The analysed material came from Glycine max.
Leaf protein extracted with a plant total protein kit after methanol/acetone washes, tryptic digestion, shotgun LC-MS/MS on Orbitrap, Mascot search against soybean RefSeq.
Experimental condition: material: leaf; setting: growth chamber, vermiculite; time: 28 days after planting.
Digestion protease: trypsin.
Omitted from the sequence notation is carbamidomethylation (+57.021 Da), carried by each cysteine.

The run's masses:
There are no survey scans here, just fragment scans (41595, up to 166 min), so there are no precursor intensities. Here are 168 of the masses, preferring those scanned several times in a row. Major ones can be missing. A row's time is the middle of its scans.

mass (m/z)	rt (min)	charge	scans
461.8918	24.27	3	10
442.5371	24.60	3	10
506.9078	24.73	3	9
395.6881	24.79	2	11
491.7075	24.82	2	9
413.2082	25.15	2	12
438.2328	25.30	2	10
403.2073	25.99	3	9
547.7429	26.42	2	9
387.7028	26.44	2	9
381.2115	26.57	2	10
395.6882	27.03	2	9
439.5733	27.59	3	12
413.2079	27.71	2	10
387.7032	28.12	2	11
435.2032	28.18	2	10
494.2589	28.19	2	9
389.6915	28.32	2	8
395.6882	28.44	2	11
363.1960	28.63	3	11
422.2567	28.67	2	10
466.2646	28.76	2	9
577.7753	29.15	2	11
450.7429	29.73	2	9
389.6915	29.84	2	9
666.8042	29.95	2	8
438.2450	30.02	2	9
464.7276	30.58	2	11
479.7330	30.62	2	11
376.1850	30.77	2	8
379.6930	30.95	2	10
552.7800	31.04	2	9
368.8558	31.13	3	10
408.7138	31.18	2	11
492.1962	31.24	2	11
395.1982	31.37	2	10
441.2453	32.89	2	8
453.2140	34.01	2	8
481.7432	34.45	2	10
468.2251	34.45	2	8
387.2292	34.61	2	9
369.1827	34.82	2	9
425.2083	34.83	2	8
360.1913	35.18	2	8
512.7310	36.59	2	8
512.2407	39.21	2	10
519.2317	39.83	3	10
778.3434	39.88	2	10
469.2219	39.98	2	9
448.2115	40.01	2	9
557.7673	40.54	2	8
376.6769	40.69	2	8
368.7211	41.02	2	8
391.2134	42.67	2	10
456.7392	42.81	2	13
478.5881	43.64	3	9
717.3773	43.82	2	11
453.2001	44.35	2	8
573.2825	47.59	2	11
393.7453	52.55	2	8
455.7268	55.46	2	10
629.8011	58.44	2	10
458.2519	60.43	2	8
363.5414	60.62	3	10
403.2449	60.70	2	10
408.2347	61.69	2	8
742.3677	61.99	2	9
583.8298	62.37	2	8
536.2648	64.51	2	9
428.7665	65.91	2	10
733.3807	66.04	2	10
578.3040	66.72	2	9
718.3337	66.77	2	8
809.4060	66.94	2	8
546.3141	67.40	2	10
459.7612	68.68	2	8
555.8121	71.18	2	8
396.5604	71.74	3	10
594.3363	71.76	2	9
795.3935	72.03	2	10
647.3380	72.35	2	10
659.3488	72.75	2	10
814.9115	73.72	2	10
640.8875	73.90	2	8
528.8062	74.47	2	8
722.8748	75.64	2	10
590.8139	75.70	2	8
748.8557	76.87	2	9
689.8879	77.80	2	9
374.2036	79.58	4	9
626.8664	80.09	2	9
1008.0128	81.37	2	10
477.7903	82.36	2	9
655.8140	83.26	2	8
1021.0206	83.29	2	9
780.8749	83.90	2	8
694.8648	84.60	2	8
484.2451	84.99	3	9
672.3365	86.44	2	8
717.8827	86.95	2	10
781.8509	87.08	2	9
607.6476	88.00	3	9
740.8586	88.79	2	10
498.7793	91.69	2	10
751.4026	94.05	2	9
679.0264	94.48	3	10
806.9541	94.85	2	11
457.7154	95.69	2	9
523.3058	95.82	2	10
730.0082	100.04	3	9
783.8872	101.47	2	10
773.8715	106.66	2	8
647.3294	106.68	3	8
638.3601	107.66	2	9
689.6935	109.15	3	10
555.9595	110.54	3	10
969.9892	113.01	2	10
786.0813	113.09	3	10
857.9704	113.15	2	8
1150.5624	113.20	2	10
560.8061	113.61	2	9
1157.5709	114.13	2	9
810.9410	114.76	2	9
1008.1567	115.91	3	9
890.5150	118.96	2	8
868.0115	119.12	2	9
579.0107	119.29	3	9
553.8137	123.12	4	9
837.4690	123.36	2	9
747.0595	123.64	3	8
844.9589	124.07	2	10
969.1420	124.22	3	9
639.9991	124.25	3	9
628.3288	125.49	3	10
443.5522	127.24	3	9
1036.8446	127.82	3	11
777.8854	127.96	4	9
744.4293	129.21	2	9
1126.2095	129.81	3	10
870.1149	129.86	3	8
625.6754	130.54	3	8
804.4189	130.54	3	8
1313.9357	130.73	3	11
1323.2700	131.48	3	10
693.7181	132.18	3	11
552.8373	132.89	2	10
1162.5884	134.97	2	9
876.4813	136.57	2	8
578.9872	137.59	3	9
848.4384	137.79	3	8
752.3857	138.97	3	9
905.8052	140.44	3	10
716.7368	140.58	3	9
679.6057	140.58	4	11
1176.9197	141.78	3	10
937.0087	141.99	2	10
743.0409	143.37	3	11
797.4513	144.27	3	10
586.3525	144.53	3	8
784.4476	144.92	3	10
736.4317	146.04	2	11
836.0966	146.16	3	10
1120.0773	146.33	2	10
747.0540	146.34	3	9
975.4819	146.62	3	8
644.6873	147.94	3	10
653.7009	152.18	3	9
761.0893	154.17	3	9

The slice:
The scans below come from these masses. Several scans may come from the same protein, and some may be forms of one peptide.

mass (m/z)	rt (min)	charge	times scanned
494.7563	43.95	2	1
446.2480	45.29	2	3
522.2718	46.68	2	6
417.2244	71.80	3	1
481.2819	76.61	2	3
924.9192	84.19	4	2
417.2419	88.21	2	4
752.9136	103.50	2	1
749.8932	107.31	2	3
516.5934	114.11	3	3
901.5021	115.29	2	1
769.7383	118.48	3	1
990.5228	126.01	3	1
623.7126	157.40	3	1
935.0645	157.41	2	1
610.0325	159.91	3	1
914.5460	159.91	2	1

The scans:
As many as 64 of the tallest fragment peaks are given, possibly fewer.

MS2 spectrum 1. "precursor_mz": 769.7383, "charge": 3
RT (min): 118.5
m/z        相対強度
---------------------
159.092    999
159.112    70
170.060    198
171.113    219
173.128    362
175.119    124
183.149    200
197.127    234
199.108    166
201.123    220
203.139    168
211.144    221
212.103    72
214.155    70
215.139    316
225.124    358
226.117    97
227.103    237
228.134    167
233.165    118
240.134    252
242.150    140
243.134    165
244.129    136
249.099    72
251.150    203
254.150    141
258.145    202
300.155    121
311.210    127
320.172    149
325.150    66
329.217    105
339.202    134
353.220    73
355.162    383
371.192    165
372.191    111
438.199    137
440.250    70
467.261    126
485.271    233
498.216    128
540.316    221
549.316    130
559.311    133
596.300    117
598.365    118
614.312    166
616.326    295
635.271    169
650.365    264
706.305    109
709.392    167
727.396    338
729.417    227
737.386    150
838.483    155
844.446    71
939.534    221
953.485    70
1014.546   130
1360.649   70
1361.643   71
Assigned peaks: 203.139 is y2, 540.316 is y5, 838.483 is y8, 939.534 is y9, 171.113 is b2, 258.145 is b3, 485.271 is b5, 598.365 is b6, 727.396 is b7, 953.485 is b9, 650.365 is y6-H2O, 240.134 is b3-H2O, 339.202 is b4-H2O, 467.261 is b5-H2O, 709.392 is b7-H2O, 226.117 is int(GSV-H2O), 244.129 is int(GSV), 355.162 is int(PEQ), 371.192 is int(QLE), 159.092 is imm(W)
Assignment: IGSVQLEPEQTWTAVQHLSIA
Estimated confidence: 99%

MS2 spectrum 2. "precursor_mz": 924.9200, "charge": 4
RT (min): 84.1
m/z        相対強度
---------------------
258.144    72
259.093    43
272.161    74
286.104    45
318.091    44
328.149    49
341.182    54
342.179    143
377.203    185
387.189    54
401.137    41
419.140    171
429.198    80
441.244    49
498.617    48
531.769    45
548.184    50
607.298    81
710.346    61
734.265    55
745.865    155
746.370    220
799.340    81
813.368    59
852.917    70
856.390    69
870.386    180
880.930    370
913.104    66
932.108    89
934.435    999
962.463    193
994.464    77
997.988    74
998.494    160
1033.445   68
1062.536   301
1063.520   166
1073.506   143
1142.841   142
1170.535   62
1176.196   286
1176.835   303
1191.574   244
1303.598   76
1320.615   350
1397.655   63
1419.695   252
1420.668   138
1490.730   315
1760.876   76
Assigned peaks: 377.203 is y3, 607.298 is y5, 934.435 is y8, 1062.536 is y9, 531.769 is y9²⁺, 1191.574 is y10, 1320.615 is y11, 1419.695 is y12, 710.346 is y12²⁺, 1490.730 is y13, 745.865 is y13²⁺, 1760.876 is y17, 880.930 is y17²⁺, 962.463 is y18²⁺, 997.988 is y19²⁺, 1176.196 is y32³⁺, 272.161 is b3, 258.144 is y2-H2O, 1303.598 is y11-NH3, 341.182 is b4-H2O, 259.093 is int(EE), 318.091 is int(SDD), 328.149 is int(PTE), 387.189 is int(EKE), 419.140 is int(TSDD), 429.198 is int(AVEE), 746.370 is y13²⁺ M+1, 998.494 is y19²⁺ M+1
Assignment: AVTSDDEWGPEKEEEAYGGGVAVEEKPTETETEK
Estimated confidence: 90%

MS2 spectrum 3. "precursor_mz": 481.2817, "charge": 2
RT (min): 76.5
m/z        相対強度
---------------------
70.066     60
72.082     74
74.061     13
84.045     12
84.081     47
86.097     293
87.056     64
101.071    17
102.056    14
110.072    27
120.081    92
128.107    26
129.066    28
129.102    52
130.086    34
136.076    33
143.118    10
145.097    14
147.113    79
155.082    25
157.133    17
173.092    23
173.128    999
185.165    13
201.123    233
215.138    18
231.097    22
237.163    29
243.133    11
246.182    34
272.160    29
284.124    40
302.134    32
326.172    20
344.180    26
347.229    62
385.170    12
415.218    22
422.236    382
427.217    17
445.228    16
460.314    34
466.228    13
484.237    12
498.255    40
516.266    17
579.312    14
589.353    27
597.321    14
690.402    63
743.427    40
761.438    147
Assigned peaks: 147.113 is y1, 246.182 is y2, 347.229 is y3, 460.314 is y4, 589.353 is y5, 690.402 is y6, 761.438 is y7, 201.123 is b2, 272.160 is b3, 129.102 is y1-H2O, 130.086 is y1-NH3, 743.427 is y7-H2O, 484.237 is b5-H2O, 597.321 is b6-H2O, 173.128 is a2, 145.097 is int(AT-CO), 155.082 is int(AT-H2O), 173.092 is int(AT), 215.138 is int(LT), 231.097 is int(TE), 243.133 is int(EL), 284.124 is int(ATE-H2O), 302.134 is int(ATE), 326.172 is int(TEL-H2O), 344.180 is int(TEL), 415.218 is int(LATE), 445.228 is int(TELT), 72.082 is imm(V), 74.061 is imm(T), 84.045 is imm(E-H2O), 84.081 is imm(K-NH3), 86.097 is imm(L/I), 102.056 is imm(E)
Assignment: SLATELTVK
Estimated confidence: 99%

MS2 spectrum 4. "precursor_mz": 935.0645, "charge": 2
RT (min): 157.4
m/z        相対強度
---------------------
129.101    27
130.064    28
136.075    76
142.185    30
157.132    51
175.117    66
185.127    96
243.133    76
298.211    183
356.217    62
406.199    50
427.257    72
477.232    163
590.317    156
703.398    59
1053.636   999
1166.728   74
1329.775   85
Assigned peaks: 175.117 is y1, 1053.636 is y10, 1166.728 is y11, 1329.775 is y12, 185.127 is b2, 298.211 is b3, 703.398 is b6, 157.132 is a2, 243.133 is int(IE), 356.217 is int(IIE), 136.075 is imm(Y)
Assignment: LAIIEYIPLLASQLGVR
Estimated confidence: 90%

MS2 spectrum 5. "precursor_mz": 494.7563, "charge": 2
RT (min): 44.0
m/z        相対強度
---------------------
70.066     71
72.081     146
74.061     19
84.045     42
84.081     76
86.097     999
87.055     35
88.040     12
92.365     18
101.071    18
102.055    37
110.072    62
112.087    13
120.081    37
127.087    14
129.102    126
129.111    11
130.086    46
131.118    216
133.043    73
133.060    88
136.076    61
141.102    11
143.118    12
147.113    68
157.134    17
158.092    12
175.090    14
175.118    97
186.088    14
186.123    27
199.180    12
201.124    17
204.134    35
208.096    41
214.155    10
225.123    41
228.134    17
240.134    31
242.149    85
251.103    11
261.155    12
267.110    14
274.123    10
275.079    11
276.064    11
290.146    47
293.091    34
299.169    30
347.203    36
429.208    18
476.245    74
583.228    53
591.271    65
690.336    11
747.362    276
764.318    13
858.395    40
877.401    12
Assigned peaks: 175.118 is y1, 347.203 is y3, 476.245 is y4, 591.271 is y5, 690.336 is y6, 747.362 is y7, 242.149 is b2, 299.169 is b3, 158.092 is y1-NH3, 858.395 is y8-NH3, 429.208 is y8-H2O²⁺, 225.123 is b2-NH3, 214.155 is a2, 186.088 is int(QG), 72.081 is imm(V), 74.061 is imm(T), 84.045 is imm(E-H2O), 86.097 is imm(L/I), 88.040 is imm(D), 101.071 is imm(Q), 102.055 is imm(E), 112.087 is imm(R-NH3)
Assignment: LQGVDEATR
Estimated confidence: 99%

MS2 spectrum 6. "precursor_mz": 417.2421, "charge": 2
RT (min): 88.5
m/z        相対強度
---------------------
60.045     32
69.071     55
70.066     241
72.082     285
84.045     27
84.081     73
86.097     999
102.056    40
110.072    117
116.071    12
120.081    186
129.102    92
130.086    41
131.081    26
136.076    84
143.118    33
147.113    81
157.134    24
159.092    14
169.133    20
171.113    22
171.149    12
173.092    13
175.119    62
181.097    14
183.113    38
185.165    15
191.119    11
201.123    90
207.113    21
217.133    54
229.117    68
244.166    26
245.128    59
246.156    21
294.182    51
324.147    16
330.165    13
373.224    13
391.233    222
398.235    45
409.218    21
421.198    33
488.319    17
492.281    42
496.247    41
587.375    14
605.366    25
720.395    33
Assigned peaks: 147.113 is y1, 294.182 is y2, 391.233 is y3, 492.281 is y4, 605.366 is y5, 720.395 is y6, 229.117 is b2, 129.102 is y1-H2O, 130.086 is y1-NH3, 373.224 is y3-H2O, 201.123 is a2, 217.133 is int(PF-CO), 245.128 is int(PF), 330.165 is int(DLT), 70.066 is imm(P), 84.081 is imm(K-NH3), 86.097 is imm(L/I), 120.081 is imm(F)
Assignment: IDLTPFK
Estimated confidence: 99%

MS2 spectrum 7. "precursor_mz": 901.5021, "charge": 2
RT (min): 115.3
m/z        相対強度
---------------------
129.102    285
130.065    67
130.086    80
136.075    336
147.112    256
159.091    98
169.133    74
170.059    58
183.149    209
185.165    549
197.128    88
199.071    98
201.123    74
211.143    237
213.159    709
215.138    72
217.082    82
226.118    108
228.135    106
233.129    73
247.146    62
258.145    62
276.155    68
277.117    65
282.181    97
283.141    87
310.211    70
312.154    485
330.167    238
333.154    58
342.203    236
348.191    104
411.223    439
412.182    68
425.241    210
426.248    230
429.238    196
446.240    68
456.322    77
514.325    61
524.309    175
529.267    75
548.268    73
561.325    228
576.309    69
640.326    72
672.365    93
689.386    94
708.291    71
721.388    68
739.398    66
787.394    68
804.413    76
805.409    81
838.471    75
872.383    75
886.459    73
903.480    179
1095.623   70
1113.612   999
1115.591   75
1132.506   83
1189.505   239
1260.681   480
Assigned peaks: 147.112 is y1, 276.155 is y2, 561.325 is y5, 804.413 is y7, 903.480 is y8, 1260.681 is y11, 213.159 is b2, 342.203 is b3, 429.238 is b4, 689.386 is b6, 1113.612 is b10, 129.102 is y1-H2O, 130.086 is y1-NH3, 258.145 is y2-H2O, 672.365 is y6-NH3, 787.394 is y7-NH3, 886.459 is y8-NH3, 411.223 is b4-H2O, 524.309 is b5-H2O, 1095.623 is b10-H2O, 185.165 is a2, 183.149 is int(PI-CO), 199.071 is int(ES-H2O), 201.123 is int(SI), 211.143 is int(PI), 217.082 is int(ES), 310.211 is int(PIV), 312.154 is int(LES-H2O), 330.167 is int(LES), 348.191 is int(SIF), 425.241 is int(PIVD), 640.326 is int(PIVDQS)
Assignment: VLESIFPIVDQSVVEK
Estimated confidence: 99%

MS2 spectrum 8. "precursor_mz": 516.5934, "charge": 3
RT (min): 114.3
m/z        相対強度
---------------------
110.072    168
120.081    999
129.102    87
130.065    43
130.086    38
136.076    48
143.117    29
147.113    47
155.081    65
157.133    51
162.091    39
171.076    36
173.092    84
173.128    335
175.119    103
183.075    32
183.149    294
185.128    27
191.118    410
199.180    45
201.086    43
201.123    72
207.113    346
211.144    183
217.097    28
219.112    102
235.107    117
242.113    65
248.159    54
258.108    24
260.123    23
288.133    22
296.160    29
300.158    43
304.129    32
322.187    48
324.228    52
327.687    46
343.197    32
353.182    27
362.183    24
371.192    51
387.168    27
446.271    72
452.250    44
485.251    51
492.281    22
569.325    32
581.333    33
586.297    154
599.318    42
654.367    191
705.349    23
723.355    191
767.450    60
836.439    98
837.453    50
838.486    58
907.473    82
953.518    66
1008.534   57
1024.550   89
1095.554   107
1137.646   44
Assigned peaks: 175.119 is y1, 322.187 is y2, 485.251 is y3, 586.297 is y4, 723.355 is y5, 362.183 is y5²⁺, 836.439 is y6, 907.473 is y7, 1008.534 is y8, 1095.554 is y9, 219.112 is b2, 705.349 is y5-H2O, 288.133 is b3-H2O, 191.118 is a2, 155.081 is int(TA-H2O), 157.133 is int(AL-CO), 173.092 is int(TA), 185.128 is int(AL), 207.113 is int(FS-CO), 217.097 is int(FS-H2O), 235.107 is int(FS), 242.113 is int(STA-H2O), 260.123 is int(STA), 110.072 is imm(H), 120.081 is imm(F), 136.076 is imm(Y)
Assignment: AFSFSTALHTYFR
Estimated confidence: 99%

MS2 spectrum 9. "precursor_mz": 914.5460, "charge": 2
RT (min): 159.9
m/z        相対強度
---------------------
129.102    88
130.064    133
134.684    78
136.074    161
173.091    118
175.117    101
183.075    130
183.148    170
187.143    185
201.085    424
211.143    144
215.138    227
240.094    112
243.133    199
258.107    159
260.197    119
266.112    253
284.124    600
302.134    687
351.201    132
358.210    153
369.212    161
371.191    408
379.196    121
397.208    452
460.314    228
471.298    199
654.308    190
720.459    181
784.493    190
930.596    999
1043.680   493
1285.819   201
Assigned peaks: 260.197 is y2, 460.314 is y4, 720.459 is y6, 930.596 is y8, 1043.680 is y9, 201.085 is b2, 302.134 is b3, 129.102 is y1-H2O, 183.075 is b2-H2O, 284.124 is b3-H2O, 397.208 is b4-H2O, 654.308 is b6-H2O, 173.091 is a2, 183.148 is int(LP-CO), 187.143 is int(TI-CO), 211.143 is int(LP), 215.138 is int(TI), 240.094 is int(EQ-H2O), 243.133 is int(IE), 258.107 is int(EQ), 358.210 is int(PIF), 371.191 is int(IEQ)
Assignment: EATIEQLLPIFLSLLK
Estimated confidence: 90%

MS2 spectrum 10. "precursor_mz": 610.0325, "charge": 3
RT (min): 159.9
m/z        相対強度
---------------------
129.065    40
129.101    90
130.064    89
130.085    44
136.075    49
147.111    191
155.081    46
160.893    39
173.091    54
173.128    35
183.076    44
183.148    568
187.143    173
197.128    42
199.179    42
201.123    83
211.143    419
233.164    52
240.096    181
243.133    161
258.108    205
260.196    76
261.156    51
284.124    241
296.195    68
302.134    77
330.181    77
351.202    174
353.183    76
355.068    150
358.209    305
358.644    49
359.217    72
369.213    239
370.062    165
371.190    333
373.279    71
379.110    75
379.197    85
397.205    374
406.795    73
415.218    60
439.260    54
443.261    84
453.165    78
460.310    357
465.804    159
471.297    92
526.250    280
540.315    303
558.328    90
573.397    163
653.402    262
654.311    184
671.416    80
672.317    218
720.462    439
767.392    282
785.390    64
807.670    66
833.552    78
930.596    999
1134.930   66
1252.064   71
Same neutral mass as scan 9, at another charge and at about the same time. The peaks in common include scan 9's b3, y2, y4, y6 and y8.
Assigned peaks: 147.111 is y1, 260.196 is y2, 373.279 is y3, 187.143 is y3²⁺, 460.310 is y4, 573.397 is y5, 720.462 is y6, 833.552 is y7, 930.596 is y8, 465.804 is y8²⁺, 302.134 is b3, 415.218 is b4, 672.317 is b6, 129.101 is y1-H2O, 130.085 is y1-NH3, 183.076 is b2-H2O, 284.124 is b3-H2O, 397.205 is b4-H2O, 526.250 is b5-H2O, 654.311 is b6-H2O, 767.392 is b7-H2O, 173.091 is a2, 173.128 is int(LS-CO), 183.148 is int(LP-CO), 201.123 is int(LS), 211.143 is int(LP), 233.164 is int(IF-CO), 240.096 is int(EQ-H2O), 243.133 is int(IE), 258.108 is int(EQ), 261.156 is int(IF), 353.183 is int(IEQ-H2O), 358.209 is int(PIF), 371.190 is int(IEQ), 471.297 is int(LPIF), 558.328 is int(PIFLS)
Assignment: EATIEQLLPIFLSLLK
Estimated confidence: 99%

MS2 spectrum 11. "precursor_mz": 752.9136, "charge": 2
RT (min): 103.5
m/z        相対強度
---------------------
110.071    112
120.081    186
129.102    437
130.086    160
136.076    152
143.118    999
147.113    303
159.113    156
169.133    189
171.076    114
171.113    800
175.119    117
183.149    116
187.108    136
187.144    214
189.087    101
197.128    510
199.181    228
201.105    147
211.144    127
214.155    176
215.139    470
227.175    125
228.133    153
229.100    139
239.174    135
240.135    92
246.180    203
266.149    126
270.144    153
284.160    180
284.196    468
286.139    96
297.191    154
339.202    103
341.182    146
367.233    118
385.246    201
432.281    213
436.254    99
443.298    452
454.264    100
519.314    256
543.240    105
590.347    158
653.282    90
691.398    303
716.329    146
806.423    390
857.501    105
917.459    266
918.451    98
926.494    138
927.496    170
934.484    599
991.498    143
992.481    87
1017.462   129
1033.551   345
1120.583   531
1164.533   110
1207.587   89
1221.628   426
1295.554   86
Assigned peaks: 147.113 is y1, 246.180 is y2, 432.281 is y4, 519.314 is y5, 590.347 is y6, 691.398 is y7, 806.423 is y8, 934.484 is y9, 1033.551 is y10, 1120.583 is y11, 1221.628 is y12, 171.113 is b2, 284.196 is b3, 385.246 is b4, 129.102 is y1-H2O, 130.086 is y1-NH3, 917.459 is y9-NH3, 367.233 is b4-H2O, 454.264 is b5-H2O, 143.118 is a2, 159.113 is int(SV-CO), 171.076 is int(TS-H2O), 187.108 is int(SV), 187.144 is int(LT-CO), 189.087 is int(TS), 197.128 is int(LT-H2O), 199.181 is int(IL-CO), 215.139 is int(LT), 227.175 is int(IL), 228.133 is int(VQ)
Assignment: GILTSVQDTASSVVK
Estimated confidence: 99%

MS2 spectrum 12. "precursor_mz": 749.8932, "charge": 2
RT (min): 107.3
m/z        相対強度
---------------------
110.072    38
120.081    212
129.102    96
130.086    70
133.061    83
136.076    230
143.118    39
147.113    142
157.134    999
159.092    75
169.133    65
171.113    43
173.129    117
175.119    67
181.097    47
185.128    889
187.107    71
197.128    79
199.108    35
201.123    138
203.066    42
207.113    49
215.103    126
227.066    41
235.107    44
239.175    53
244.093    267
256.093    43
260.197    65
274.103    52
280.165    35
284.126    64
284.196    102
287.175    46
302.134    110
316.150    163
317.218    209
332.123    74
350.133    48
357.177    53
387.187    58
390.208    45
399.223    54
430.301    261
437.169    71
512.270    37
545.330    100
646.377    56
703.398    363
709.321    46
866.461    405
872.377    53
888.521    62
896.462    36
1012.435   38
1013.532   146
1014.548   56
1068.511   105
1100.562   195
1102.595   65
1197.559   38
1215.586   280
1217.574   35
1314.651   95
Assigned peaks: 147.113 is y1, 260.197 is y2, 317.218 is y3, 430.301 is y4, 545.330 is y5, 646.377 is y6, 703.398 is y7, 866.461 is y8, 1013.532 is y9, 1100.562 is y10, 1215.586 is y11, 1314.651 is y12, 185.128 is b2, 284.196 is b3, 399.223 is b4, 129.102 is y1-H2O, 130.086 is y1-NH3, 157.134 is a2, 143.118 is int(LG-CO), 171.113 is int(LG), 187.107 is int(VD-CO), 203.066 is int(DS), 207.113 is int(SF-CO), 215.103 is int(VD), 235.107 is int(SF), 256.093 is int(GTD-H2O), 274.103 is int(GTD), 284.126 is int(VDS-H2O), 302.134 is int(VDS), 332.123 is int(DSF-H2O), 350.133 is int(DSF), 387.187 is int(GTDL), 437.169 is int(YGTD), 120.081 is imm(F), 136.076 is imm(Y)
Assignment: ALVDSFYGTDLGLK
Estimated confidence: 99%

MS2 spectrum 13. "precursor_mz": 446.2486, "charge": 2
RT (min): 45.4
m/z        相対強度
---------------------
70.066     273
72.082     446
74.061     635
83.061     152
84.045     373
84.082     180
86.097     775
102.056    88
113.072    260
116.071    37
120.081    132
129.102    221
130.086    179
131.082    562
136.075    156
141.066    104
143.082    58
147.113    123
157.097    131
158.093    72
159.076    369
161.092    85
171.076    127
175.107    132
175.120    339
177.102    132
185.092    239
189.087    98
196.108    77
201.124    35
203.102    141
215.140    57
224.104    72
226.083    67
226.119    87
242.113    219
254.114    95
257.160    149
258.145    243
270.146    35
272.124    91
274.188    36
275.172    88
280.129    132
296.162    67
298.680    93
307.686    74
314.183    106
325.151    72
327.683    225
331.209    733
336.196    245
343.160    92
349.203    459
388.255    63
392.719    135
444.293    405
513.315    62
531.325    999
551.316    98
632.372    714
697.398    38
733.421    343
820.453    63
Assigned peaks: 175.120 is y1, 274.188 is y2, 331.209 is y3, 444.293 is y4, 531.325 is y5, 632.372 is y6, 733.421 is y7, 820.453 is y8, 159.076 is b2, 158.093 is y1-NH3, 257.160 is y2-NH3, 314.183 is y3-NH3, 513.315 is y5-H2O, 307.686 is y6-H2O²⁺, 141.066 is b2-H2O, 242.113 is b3-H2O, 343.160 is b4-H2O, 131.082 is a2, 129.102 is int(GV-CO), 157.097 is int(GV), 161.092 is int(ST-CO), 171.076 is int(ST-H2O), 175.107 is int(TT-CO), 185.092 is int(TT-H2O), 189.087 is int(ST), 201.124 is int(SL), 203.102 is int(TT), 258.145 is int(SLG), 72.082 is imm(V), 74.061 is imm(T), 86.097 is imm(L/I)
Assignment: ASTTSLGVR
Estimated confidence: 99%

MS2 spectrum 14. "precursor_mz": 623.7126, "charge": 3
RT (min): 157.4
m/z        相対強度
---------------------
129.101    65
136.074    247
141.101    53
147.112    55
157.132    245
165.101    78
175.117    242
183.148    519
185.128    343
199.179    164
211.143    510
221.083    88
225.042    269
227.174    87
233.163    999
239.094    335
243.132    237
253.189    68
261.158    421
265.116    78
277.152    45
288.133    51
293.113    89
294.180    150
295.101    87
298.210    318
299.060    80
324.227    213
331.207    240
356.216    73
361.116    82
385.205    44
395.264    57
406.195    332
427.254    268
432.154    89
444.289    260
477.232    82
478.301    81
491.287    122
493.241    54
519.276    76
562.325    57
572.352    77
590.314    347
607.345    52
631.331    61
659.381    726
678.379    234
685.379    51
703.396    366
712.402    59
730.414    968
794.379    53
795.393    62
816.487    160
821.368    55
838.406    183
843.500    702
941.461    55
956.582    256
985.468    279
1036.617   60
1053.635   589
The same neutral mass as scan 4, at another charge and at about the same time. Recurring here: scan 4's b2, b3, b6, y1 and y10.
Assigned peaks: 175.117 is y1, 331.207 is y3, 444.289 is y4, 572.352 is y5, 659.381 is y6, 730.414 is y7, 843.500 is y8, 956.582 is y9, 1053.635 is y10, 185.128 is b2, 298.210 is b3, 703.396 is b6, 816.487 is b7, 712.402 is y7-H2O, 1036.617 is y10-NH3, 685.379 is b6-H2O, 157.132 is a2, 183.148 is int(IP-CO), 199.179 is int(II-CO), 211.143 is int(IP), 227.174 is int(II), 243.132 is int(IE), 265.116 is int(EY-CO), 277.152 is int(YI), 293.113 is int(EY), 324.227 is int(IPL), 356.216 is int(IIE), 395.264 is int(PLLA), 406.195 is int(IEY), 427.254 is int(AIIE), 519.276 is int(IIEY), 136.074 is imm(Y)
Assignment: LAIIEYIPLLASQLGVR
Estimated confidence: 99%
Apparently also in the isolation window: FLFCAEAIFK, 2+, precursor 623.32. Ions: 147.112 is y1, 261.158 is b2, 294.180 is y2, 478.301 is y4, 607.345 is y5, 678.379 is y6, 838.406 is y7, 985.468 is y8

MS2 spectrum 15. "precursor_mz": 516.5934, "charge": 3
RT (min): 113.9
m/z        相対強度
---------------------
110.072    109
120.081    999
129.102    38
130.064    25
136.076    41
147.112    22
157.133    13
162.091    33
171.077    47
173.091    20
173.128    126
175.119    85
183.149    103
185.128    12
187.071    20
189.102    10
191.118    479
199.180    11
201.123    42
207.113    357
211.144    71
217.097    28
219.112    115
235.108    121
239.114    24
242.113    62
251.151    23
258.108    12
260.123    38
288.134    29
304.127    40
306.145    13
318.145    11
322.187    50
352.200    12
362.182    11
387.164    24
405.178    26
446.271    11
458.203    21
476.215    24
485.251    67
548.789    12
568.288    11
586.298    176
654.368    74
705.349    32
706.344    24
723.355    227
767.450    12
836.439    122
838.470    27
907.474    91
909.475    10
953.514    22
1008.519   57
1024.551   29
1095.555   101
The same precursor as scan 8 and at about the same time. The peaks in common include that scan's y3, y4, y5, y5²⁺, y6, y7, y8 and y9.
Assigned peaks: 175.119 is y1, 322.187 is y2, 485.251 is y3, 586.298 is y4, 723.355 is y5, 362.182 is y5²⁺, 836.439 is y6, 907.474 is y7, 1008.519 is y8, 1095.555 is y9, 219.112 is b2, 306.145 is b3, 568.288 is y4-H2O, 705.349 is y5-H2O, 288.134 is b3-H2O, 191.118 is a2, 157.133 is int(AL-CO), 173.091 is int(TA), 185.128 is int(AL), 207.113 is int(FS-CO), 217.097 is int(FS-H2O), 235.108 is int(FS), 239.114 is int(HT), 242.113 is int(STA-H2O), 251.151 is int(LH), 260.123 is int(STA), 352.200 is int(LHT), 110.072 is imm(H), 120.081 is imm(F), 136.076 is imm(Y)
Assignment: AFSFSTALHTYFR
Estimated confidence: 99%

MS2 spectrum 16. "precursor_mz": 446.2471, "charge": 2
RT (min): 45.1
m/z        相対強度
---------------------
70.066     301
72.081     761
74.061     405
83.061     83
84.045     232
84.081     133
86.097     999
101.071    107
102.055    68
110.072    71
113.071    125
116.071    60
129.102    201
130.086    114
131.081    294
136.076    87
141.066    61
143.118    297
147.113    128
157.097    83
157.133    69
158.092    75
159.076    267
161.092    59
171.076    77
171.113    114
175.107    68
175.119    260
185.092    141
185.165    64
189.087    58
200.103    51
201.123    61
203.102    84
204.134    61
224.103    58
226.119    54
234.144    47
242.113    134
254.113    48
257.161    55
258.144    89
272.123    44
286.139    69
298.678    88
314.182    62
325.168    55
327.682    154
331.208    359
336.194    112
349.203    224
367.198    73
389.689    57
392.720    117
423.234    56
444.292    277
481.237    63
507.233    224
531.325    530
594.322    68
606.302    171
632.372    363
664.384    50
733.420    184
The same precursor as scan 13 and at about the same time. Shared peaks include scan 13's b2, y1, y3, y4, y5, y6 and y7.
Assigned peaks: 175.119 is y1, 331.208 is y3, 444.292 is y4, 531.325 is y5, 632.372 is y6, 733.420 is y7, 159.076 is b2, 158.092 is y1-NH3, 257.161 is y2-NH3, 314.182 is y3-NH3, 141.066 is b2-H2O, 242.113 is b3-H2O, 131.081 is a2, 129.102 is int(GV-CO), 143.118 is int(LG-CO), 157.097 is int(GV), 161.092 is int(ST-CO), 171.076 is int(ST-H2O), 171.113 is int(LG), 175.107 is int(TT-CO), 185.092 is int(TT-H2O), 189.087 is int(ST), 201.123 is int(SL), 203.102 is int(TT), 258.144 is int(SLG), 72.081 is imm(V), 74.061 is imm(T), 86.097 is imm(L/I)
Assignment: ASTTSLGVR
Estimated confidence: 99%

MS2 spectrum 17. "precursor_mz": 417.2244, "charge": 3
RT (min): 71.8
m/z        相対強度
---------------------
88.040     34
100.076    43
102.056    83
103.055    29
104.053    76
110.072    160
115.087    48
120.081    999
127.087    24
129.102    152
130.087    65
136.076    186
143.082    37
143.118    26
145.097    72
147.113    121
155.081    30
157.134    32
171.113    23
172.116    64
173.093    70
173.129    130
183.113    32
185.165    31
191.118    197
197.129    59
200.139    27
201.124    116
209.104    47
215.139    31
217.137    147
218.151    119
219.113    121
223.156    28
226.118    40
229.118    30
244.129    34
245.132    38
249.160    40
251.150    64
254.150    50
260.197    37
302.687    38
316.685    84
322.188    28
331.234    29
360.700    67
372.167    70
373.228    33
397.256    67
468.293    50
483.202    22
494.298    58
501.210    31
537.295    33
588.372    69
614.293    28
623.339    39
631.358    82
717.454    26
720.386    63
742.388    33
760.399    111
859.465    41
Assigned peaks: 147.113 is y1, 260.197 is y2, 397.256 is y3, 468.293 is y4, 631.358 is y5, 760.399 is y6, 859.465 is y7, 219.113 is b2, 129.102 is y1-H2O, 130.087 is y1-NH3, 742.388 is y6-H2O, 191.118 is a2, 115.087 is int(AA-CO), 143.082 is int(AA), 145.097 is int(AT-CO), 155.081 is int(AT-H2O), 173.093 is int(AT), 173.129 is int(TV-CO), 183.113 is int(TV-H2O), 201.124 is int(TV), 209.104 is int(AH), 223.156 is int(HL-CO), 226.118 is int(AAT-H2O), 229.118 is int(VE), 244.129 is int(AAT), 251.150 is int(HL), 322.188 is int(AHL), 372.167 is int(YAH), 501.210 is int(EYAH), 102.056 is imm(E), 110.072 is imm(H), 120.081 is imm(F), 136.076 is imm(Y)
Assignment: FAATVEYAHLK
Estimated confidence: 99%

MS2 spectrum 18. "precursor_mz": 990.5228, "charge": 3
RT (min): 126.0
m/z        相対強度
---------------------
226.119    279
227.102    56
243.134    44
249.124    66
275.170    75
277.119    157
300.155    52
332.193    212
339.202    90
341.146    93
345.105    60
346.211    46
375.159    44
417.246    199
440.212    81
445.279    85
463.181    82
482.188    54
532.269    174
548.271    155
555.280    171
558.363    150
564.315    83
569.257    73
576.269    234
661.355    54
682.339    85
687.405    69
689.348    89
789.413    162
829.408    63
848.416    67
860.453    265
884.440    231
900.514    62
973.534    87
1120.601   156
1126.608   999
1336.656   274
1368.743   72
Assigned peaks: 275.170 is y2, 332.193 is y3, 445.279 is y4, 558.363 is y5, 687.405 is y6, 900.514 is y8, 1126.608 is y10, 1368.743 is y12, 277.119 is b2, 463.181 is b4, 576.269 is b5, 689.348 is b6, 884.440 is y16-NH3²⁺, 829.408 is b8-H2O, 249.124 is a2, 548.271 is a5, 661.355 is a6, 226.119 is int(PQ), 227.102 is int(PE), 243.134 is int(LE), 300.155 is int(EGI), 339.202 is int(PQL), 341.146 is int(PEN), 440.212 is int(PENV), 555.280 is int(PQLTD), 569.257 is int(PENVE), 682.339 is int(PENVEL)
Assignment: FEEGIIGTPQLTDSLEIPENVELLGQK
Estimated confidence: 90%

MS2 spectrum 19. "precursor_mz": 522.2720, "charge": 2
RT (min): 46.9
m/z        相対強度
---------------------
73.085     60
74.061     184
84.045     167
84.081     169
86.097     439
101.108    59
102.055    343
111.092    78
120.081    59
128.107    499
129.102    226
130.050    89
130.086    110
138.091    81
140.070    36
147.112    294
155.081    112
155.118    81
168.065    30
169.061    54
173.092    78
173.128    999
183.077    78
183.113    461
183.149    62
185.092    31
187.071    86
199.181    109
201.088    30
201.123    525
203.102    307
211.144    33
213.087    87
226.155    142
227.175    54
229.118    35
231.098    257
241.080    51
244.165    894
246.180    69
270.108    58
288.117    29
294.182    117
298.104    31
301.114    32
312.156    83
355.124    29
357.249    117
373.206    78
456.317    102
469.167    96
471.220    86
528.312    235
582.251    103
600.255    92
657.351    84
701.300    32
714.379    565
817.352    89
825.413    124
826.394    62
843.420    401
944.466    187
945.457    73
Assigned peaks: 147.112 is y1, 244.165 is y2, 357.249 is y3, 528.312 is y5, 657.351 is y6, 714.379 is y7, 843.420 is y8, 944.466 is y9, 201.123 is b2, 129.102 is y1-H2O, 130.086 is y1-NH3, 226.155 is y2-H2O, 825.413 is y8-H2O, 826.394 is y8-NH3, 183.113 is b2-H2O, 312.156 is b3-H2O, 173.128 is a2, 169.061 is int(EG-H2O), 183.149 is int(LP-CO), 187.071 is int(EG), 203.102 is int(TE-CO), 211.144 is int(LP), 213.087 is int(TE-H2O), 231.098 is int(TE), 270.108 is int(TEG-H2O), 288.117 is int(TEG), 301.114 is int(EGN), 74.061 is imm(T), 84.045 is imm(E-H2O), 84.081 is imm(K-NH3), 86.097 is imm(L/I), 101.108 is imm(K), 102.055 is imm(E)
Assignment: VTEGEGNLPK
Estimated confidence: 99%

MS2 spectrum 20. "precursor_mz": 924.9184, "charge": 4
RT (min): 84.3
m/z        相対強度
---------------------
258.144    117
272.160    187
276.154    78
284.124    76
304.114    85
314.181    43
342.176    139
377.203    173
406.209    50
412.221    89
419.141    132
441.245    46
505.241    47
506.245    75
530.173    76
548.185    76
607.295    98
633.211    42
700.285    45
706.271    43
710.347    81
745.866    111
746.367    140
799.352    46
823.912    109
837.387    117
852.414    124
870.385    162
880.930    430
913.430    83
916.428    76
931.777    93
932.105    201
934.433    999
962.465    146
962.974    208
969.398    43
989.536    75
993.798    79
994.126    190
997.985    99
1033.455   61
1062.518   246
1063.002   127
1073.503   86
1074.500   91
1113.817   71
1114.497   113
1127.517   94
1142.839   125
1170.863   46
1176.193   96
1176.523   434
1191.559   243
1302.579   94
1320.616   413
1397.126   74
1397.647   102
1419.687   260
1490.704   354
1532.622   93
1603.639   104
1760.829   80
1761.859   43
Same precursor as scan 2 and at about the same time. Shared peaks include that scan's y12, y12²⁺, y13, y13²⁺, y17²⁺, y18²⁺, y19²⁺ and y32³⁺.
Assigned peaks: 276.154 is y2, 377.203 is y3, 506.245 is y4, 607.295 is y5, 837.387 is y7, 934.433 is y8, 1062.518 is y9, 1191.559 is y10, 1320.616 is y11, 1419.687 is y12, 710.347 is y12²⁺, 1490.704 is y13, 745.866 is y13²⁺, 823.912 is y15²⁺, 852.414 is y16²⁺, 1760.829 is y17, 880.930 is y17²⁺, 962.465 is y18²⁺, 997.985 is y19²⁺, 1397.126 is y26²⁺, 931.777 is y26³⁺, 993.798 is y27³⁺, 1176.193 is y32³⁺, 272.160 is b3, 258.144 is y2-H2O, 916.428 is y8-H2O, 700.285 is b7-H2O, 284.124 is int(GPE), 304.114 is int(TSD), 412.221 is int(GPEK), 419.141 is int(TSDD), 746.367 is y13²⁺ M+1, 932.105 is y26³⁺ M+1, 962.974 is y18²⁺ M+1, 994.126 is y27³⁺ M+1
Assignment: AVTSDDEWGPEKEEEAYGGGVAVEEKPTETETEK
Estimated confidence: 99%

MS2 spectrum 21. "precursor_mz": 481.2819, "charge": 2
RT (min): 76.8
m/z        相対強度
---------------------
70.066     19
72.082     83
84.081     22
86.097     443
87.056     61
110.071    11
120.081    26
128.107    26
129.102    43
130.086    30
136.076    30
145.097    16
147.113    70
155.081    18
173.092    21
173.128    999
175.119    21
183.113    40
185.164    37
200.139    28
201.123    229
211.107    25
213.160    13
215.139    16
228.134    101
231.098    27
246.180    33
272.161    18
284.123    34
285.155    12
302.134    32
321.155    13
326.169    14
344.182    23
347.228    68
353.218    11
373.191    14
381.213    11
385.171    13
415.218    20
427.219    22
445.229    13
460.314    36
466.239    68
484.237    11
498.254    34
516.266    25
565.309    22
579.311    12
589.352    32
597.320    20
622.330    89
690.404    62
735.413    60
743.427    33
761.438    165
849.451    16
The same precursor as scan 3 and at about the same time. The peaks in common include scan 3's b3, y1, y2, y3, y4, y5, y6 and y7.
Assigned peaks: 147.113 is y1, 246.180 is y2, 347.228 is y3, 460.314 is y4, 589.352 is y5, 690.404 is y6, 761.438 is y7, 201.123 is b2, 272.161 is b3, 129.102 is y1-H2O, 130.086 is y1-NH3, 743.427 is y7-H2O, 183.113 is b2-H2O, 484.237 is b5-H2O, 597.320 is b6-H2O, 173.128 is a2, 145.097 is int(AT-CO), 155.081 is int(AT-H2O), 173.092 is int(AT), 215.139 is int(LT), 231.098 is int(TE), 284.123 is int(ATE-H2O), 302.134 is int(ATE), 326.169 is int(TEL-H2O), 344.182 is int(TEL), 415.218 is int(LATE), 445.229 is int(TELT), 72.082 is imm(V), 84.081 is imm(K-NH3), 86.097 is imm(L/I)
Assignment: SLATELTVK
Estimated confidence: 99%
Apparently also in the isolation window: LNLGVGAYR, 2+, precursor 481.77. Ions: 175.119 is y1, 228.134 is b2, 466.239 is y4, 565.309 is y5, 622.330 is y6, 735.413 is y7

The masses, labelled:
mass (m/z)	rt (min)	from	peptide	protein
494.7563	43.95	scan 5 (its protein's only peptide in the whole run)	LQGVDEATR	Phospholipase/carboxylesterase/thioesterase domain-containing protein (C6THL5) (rests on one peptide)
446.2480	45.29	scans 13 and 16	ASTTSLGVR	glucose-6-phosphate 1-epimerase (I1J8T9)
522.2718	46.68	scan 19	VTEGEGNLPK	glucose-6-phosphate 1-epimerase (I1J8T9)
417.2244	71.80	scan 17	FAATVEYAHLK	Protein phosphatase 2A structural subunit (I1NFG9)
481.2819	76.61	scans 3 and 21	SLATELTVK	glucose-6-phosphate 1-epimerase (I1J8T9)
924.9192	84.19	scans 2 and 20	AVTSDDEWGPEKEEEAYGGGVAVEEKPTETETEK	Plastid lipid-associated protein/fibrillin conserved domain-containing protein (I1KZW8)
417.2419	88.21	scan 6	IDLTPFK	Plastid lipid-associated protein/fibrillin conserved domain-containing protein (I1KZW8)
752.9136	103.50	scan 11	GILTSVQDTASSVVK	Plastid lipid-associated protein/fibrillin conserved domain-containing protein (I1KZW8)
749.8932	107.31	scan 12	ALVDSFYGTDLGLK	Plastid lipid-associated protein/fibrillin conserved domain-containing protein (I1KZW8)
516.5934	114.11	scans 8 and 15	AFSFSTALHTYFR	glucose-6-phosphate 1-epimerase (I1J8T9)
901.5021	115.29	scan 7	VLESIFPIVDQSVVEK	Protein phosphatase 2A structural subunit (I1NFG9)
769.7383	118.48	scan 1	IGSVQLEPEQTWTAVQHLSIA	glucose-6-phosphate 1-epimerase (I1J8T9)
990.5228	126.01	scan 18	FEEGIIGTPQLTDSLEIPENVELLGQK	Plastid lipid-associated protein/fibrillin conserved domain-containing protein (I1KZW8)
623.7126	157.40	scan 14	LAIIEYIPLLASQLGVR	Protein phosphatase 2A structural subunit (I1NFG9)
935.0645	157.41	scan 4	LAIIEYIPLLASQLGVR	Protein phosphatase 2A structural subunit (I1NFG9)
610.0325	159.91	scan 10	EATIEQLLPIFLSLLK	Protein phosphatase 2A structural subunit (I1NFG9)
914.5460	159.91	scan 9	EATIEQLLPIFLSLLK	Protein phosphatase 2A structural subunit (I1NFG9)

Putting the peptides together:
- Scans 1, 3, 8, 13, 15, 16, 19 and 21: 5 peptides of glucose-6-phosphate 1-epimerase (LOC100797902, I1J8T9). These scans cover residues 33-51, 168-176, 182-194 and 291-311 of its 311 residues.
- Scans 2, 6, 11, 12, 18 and 20: 5 peptides of Plastid lipid-associated protein/fibrillin conserved domain-containing protein (LOC100800029, I1KZW8). These scans cover residues 54-87, 91-104 and 211-259 of its 312 residues.
- Scans 4, 7, 9, 10, 14 and 17: 4 peptides of Protein phosphatase 2A structural subunit (GLYMA_20G114000, I1NFG9). These scans cover residues 188-198, 351-366, 413-429 and 535-550 of its 585 residues.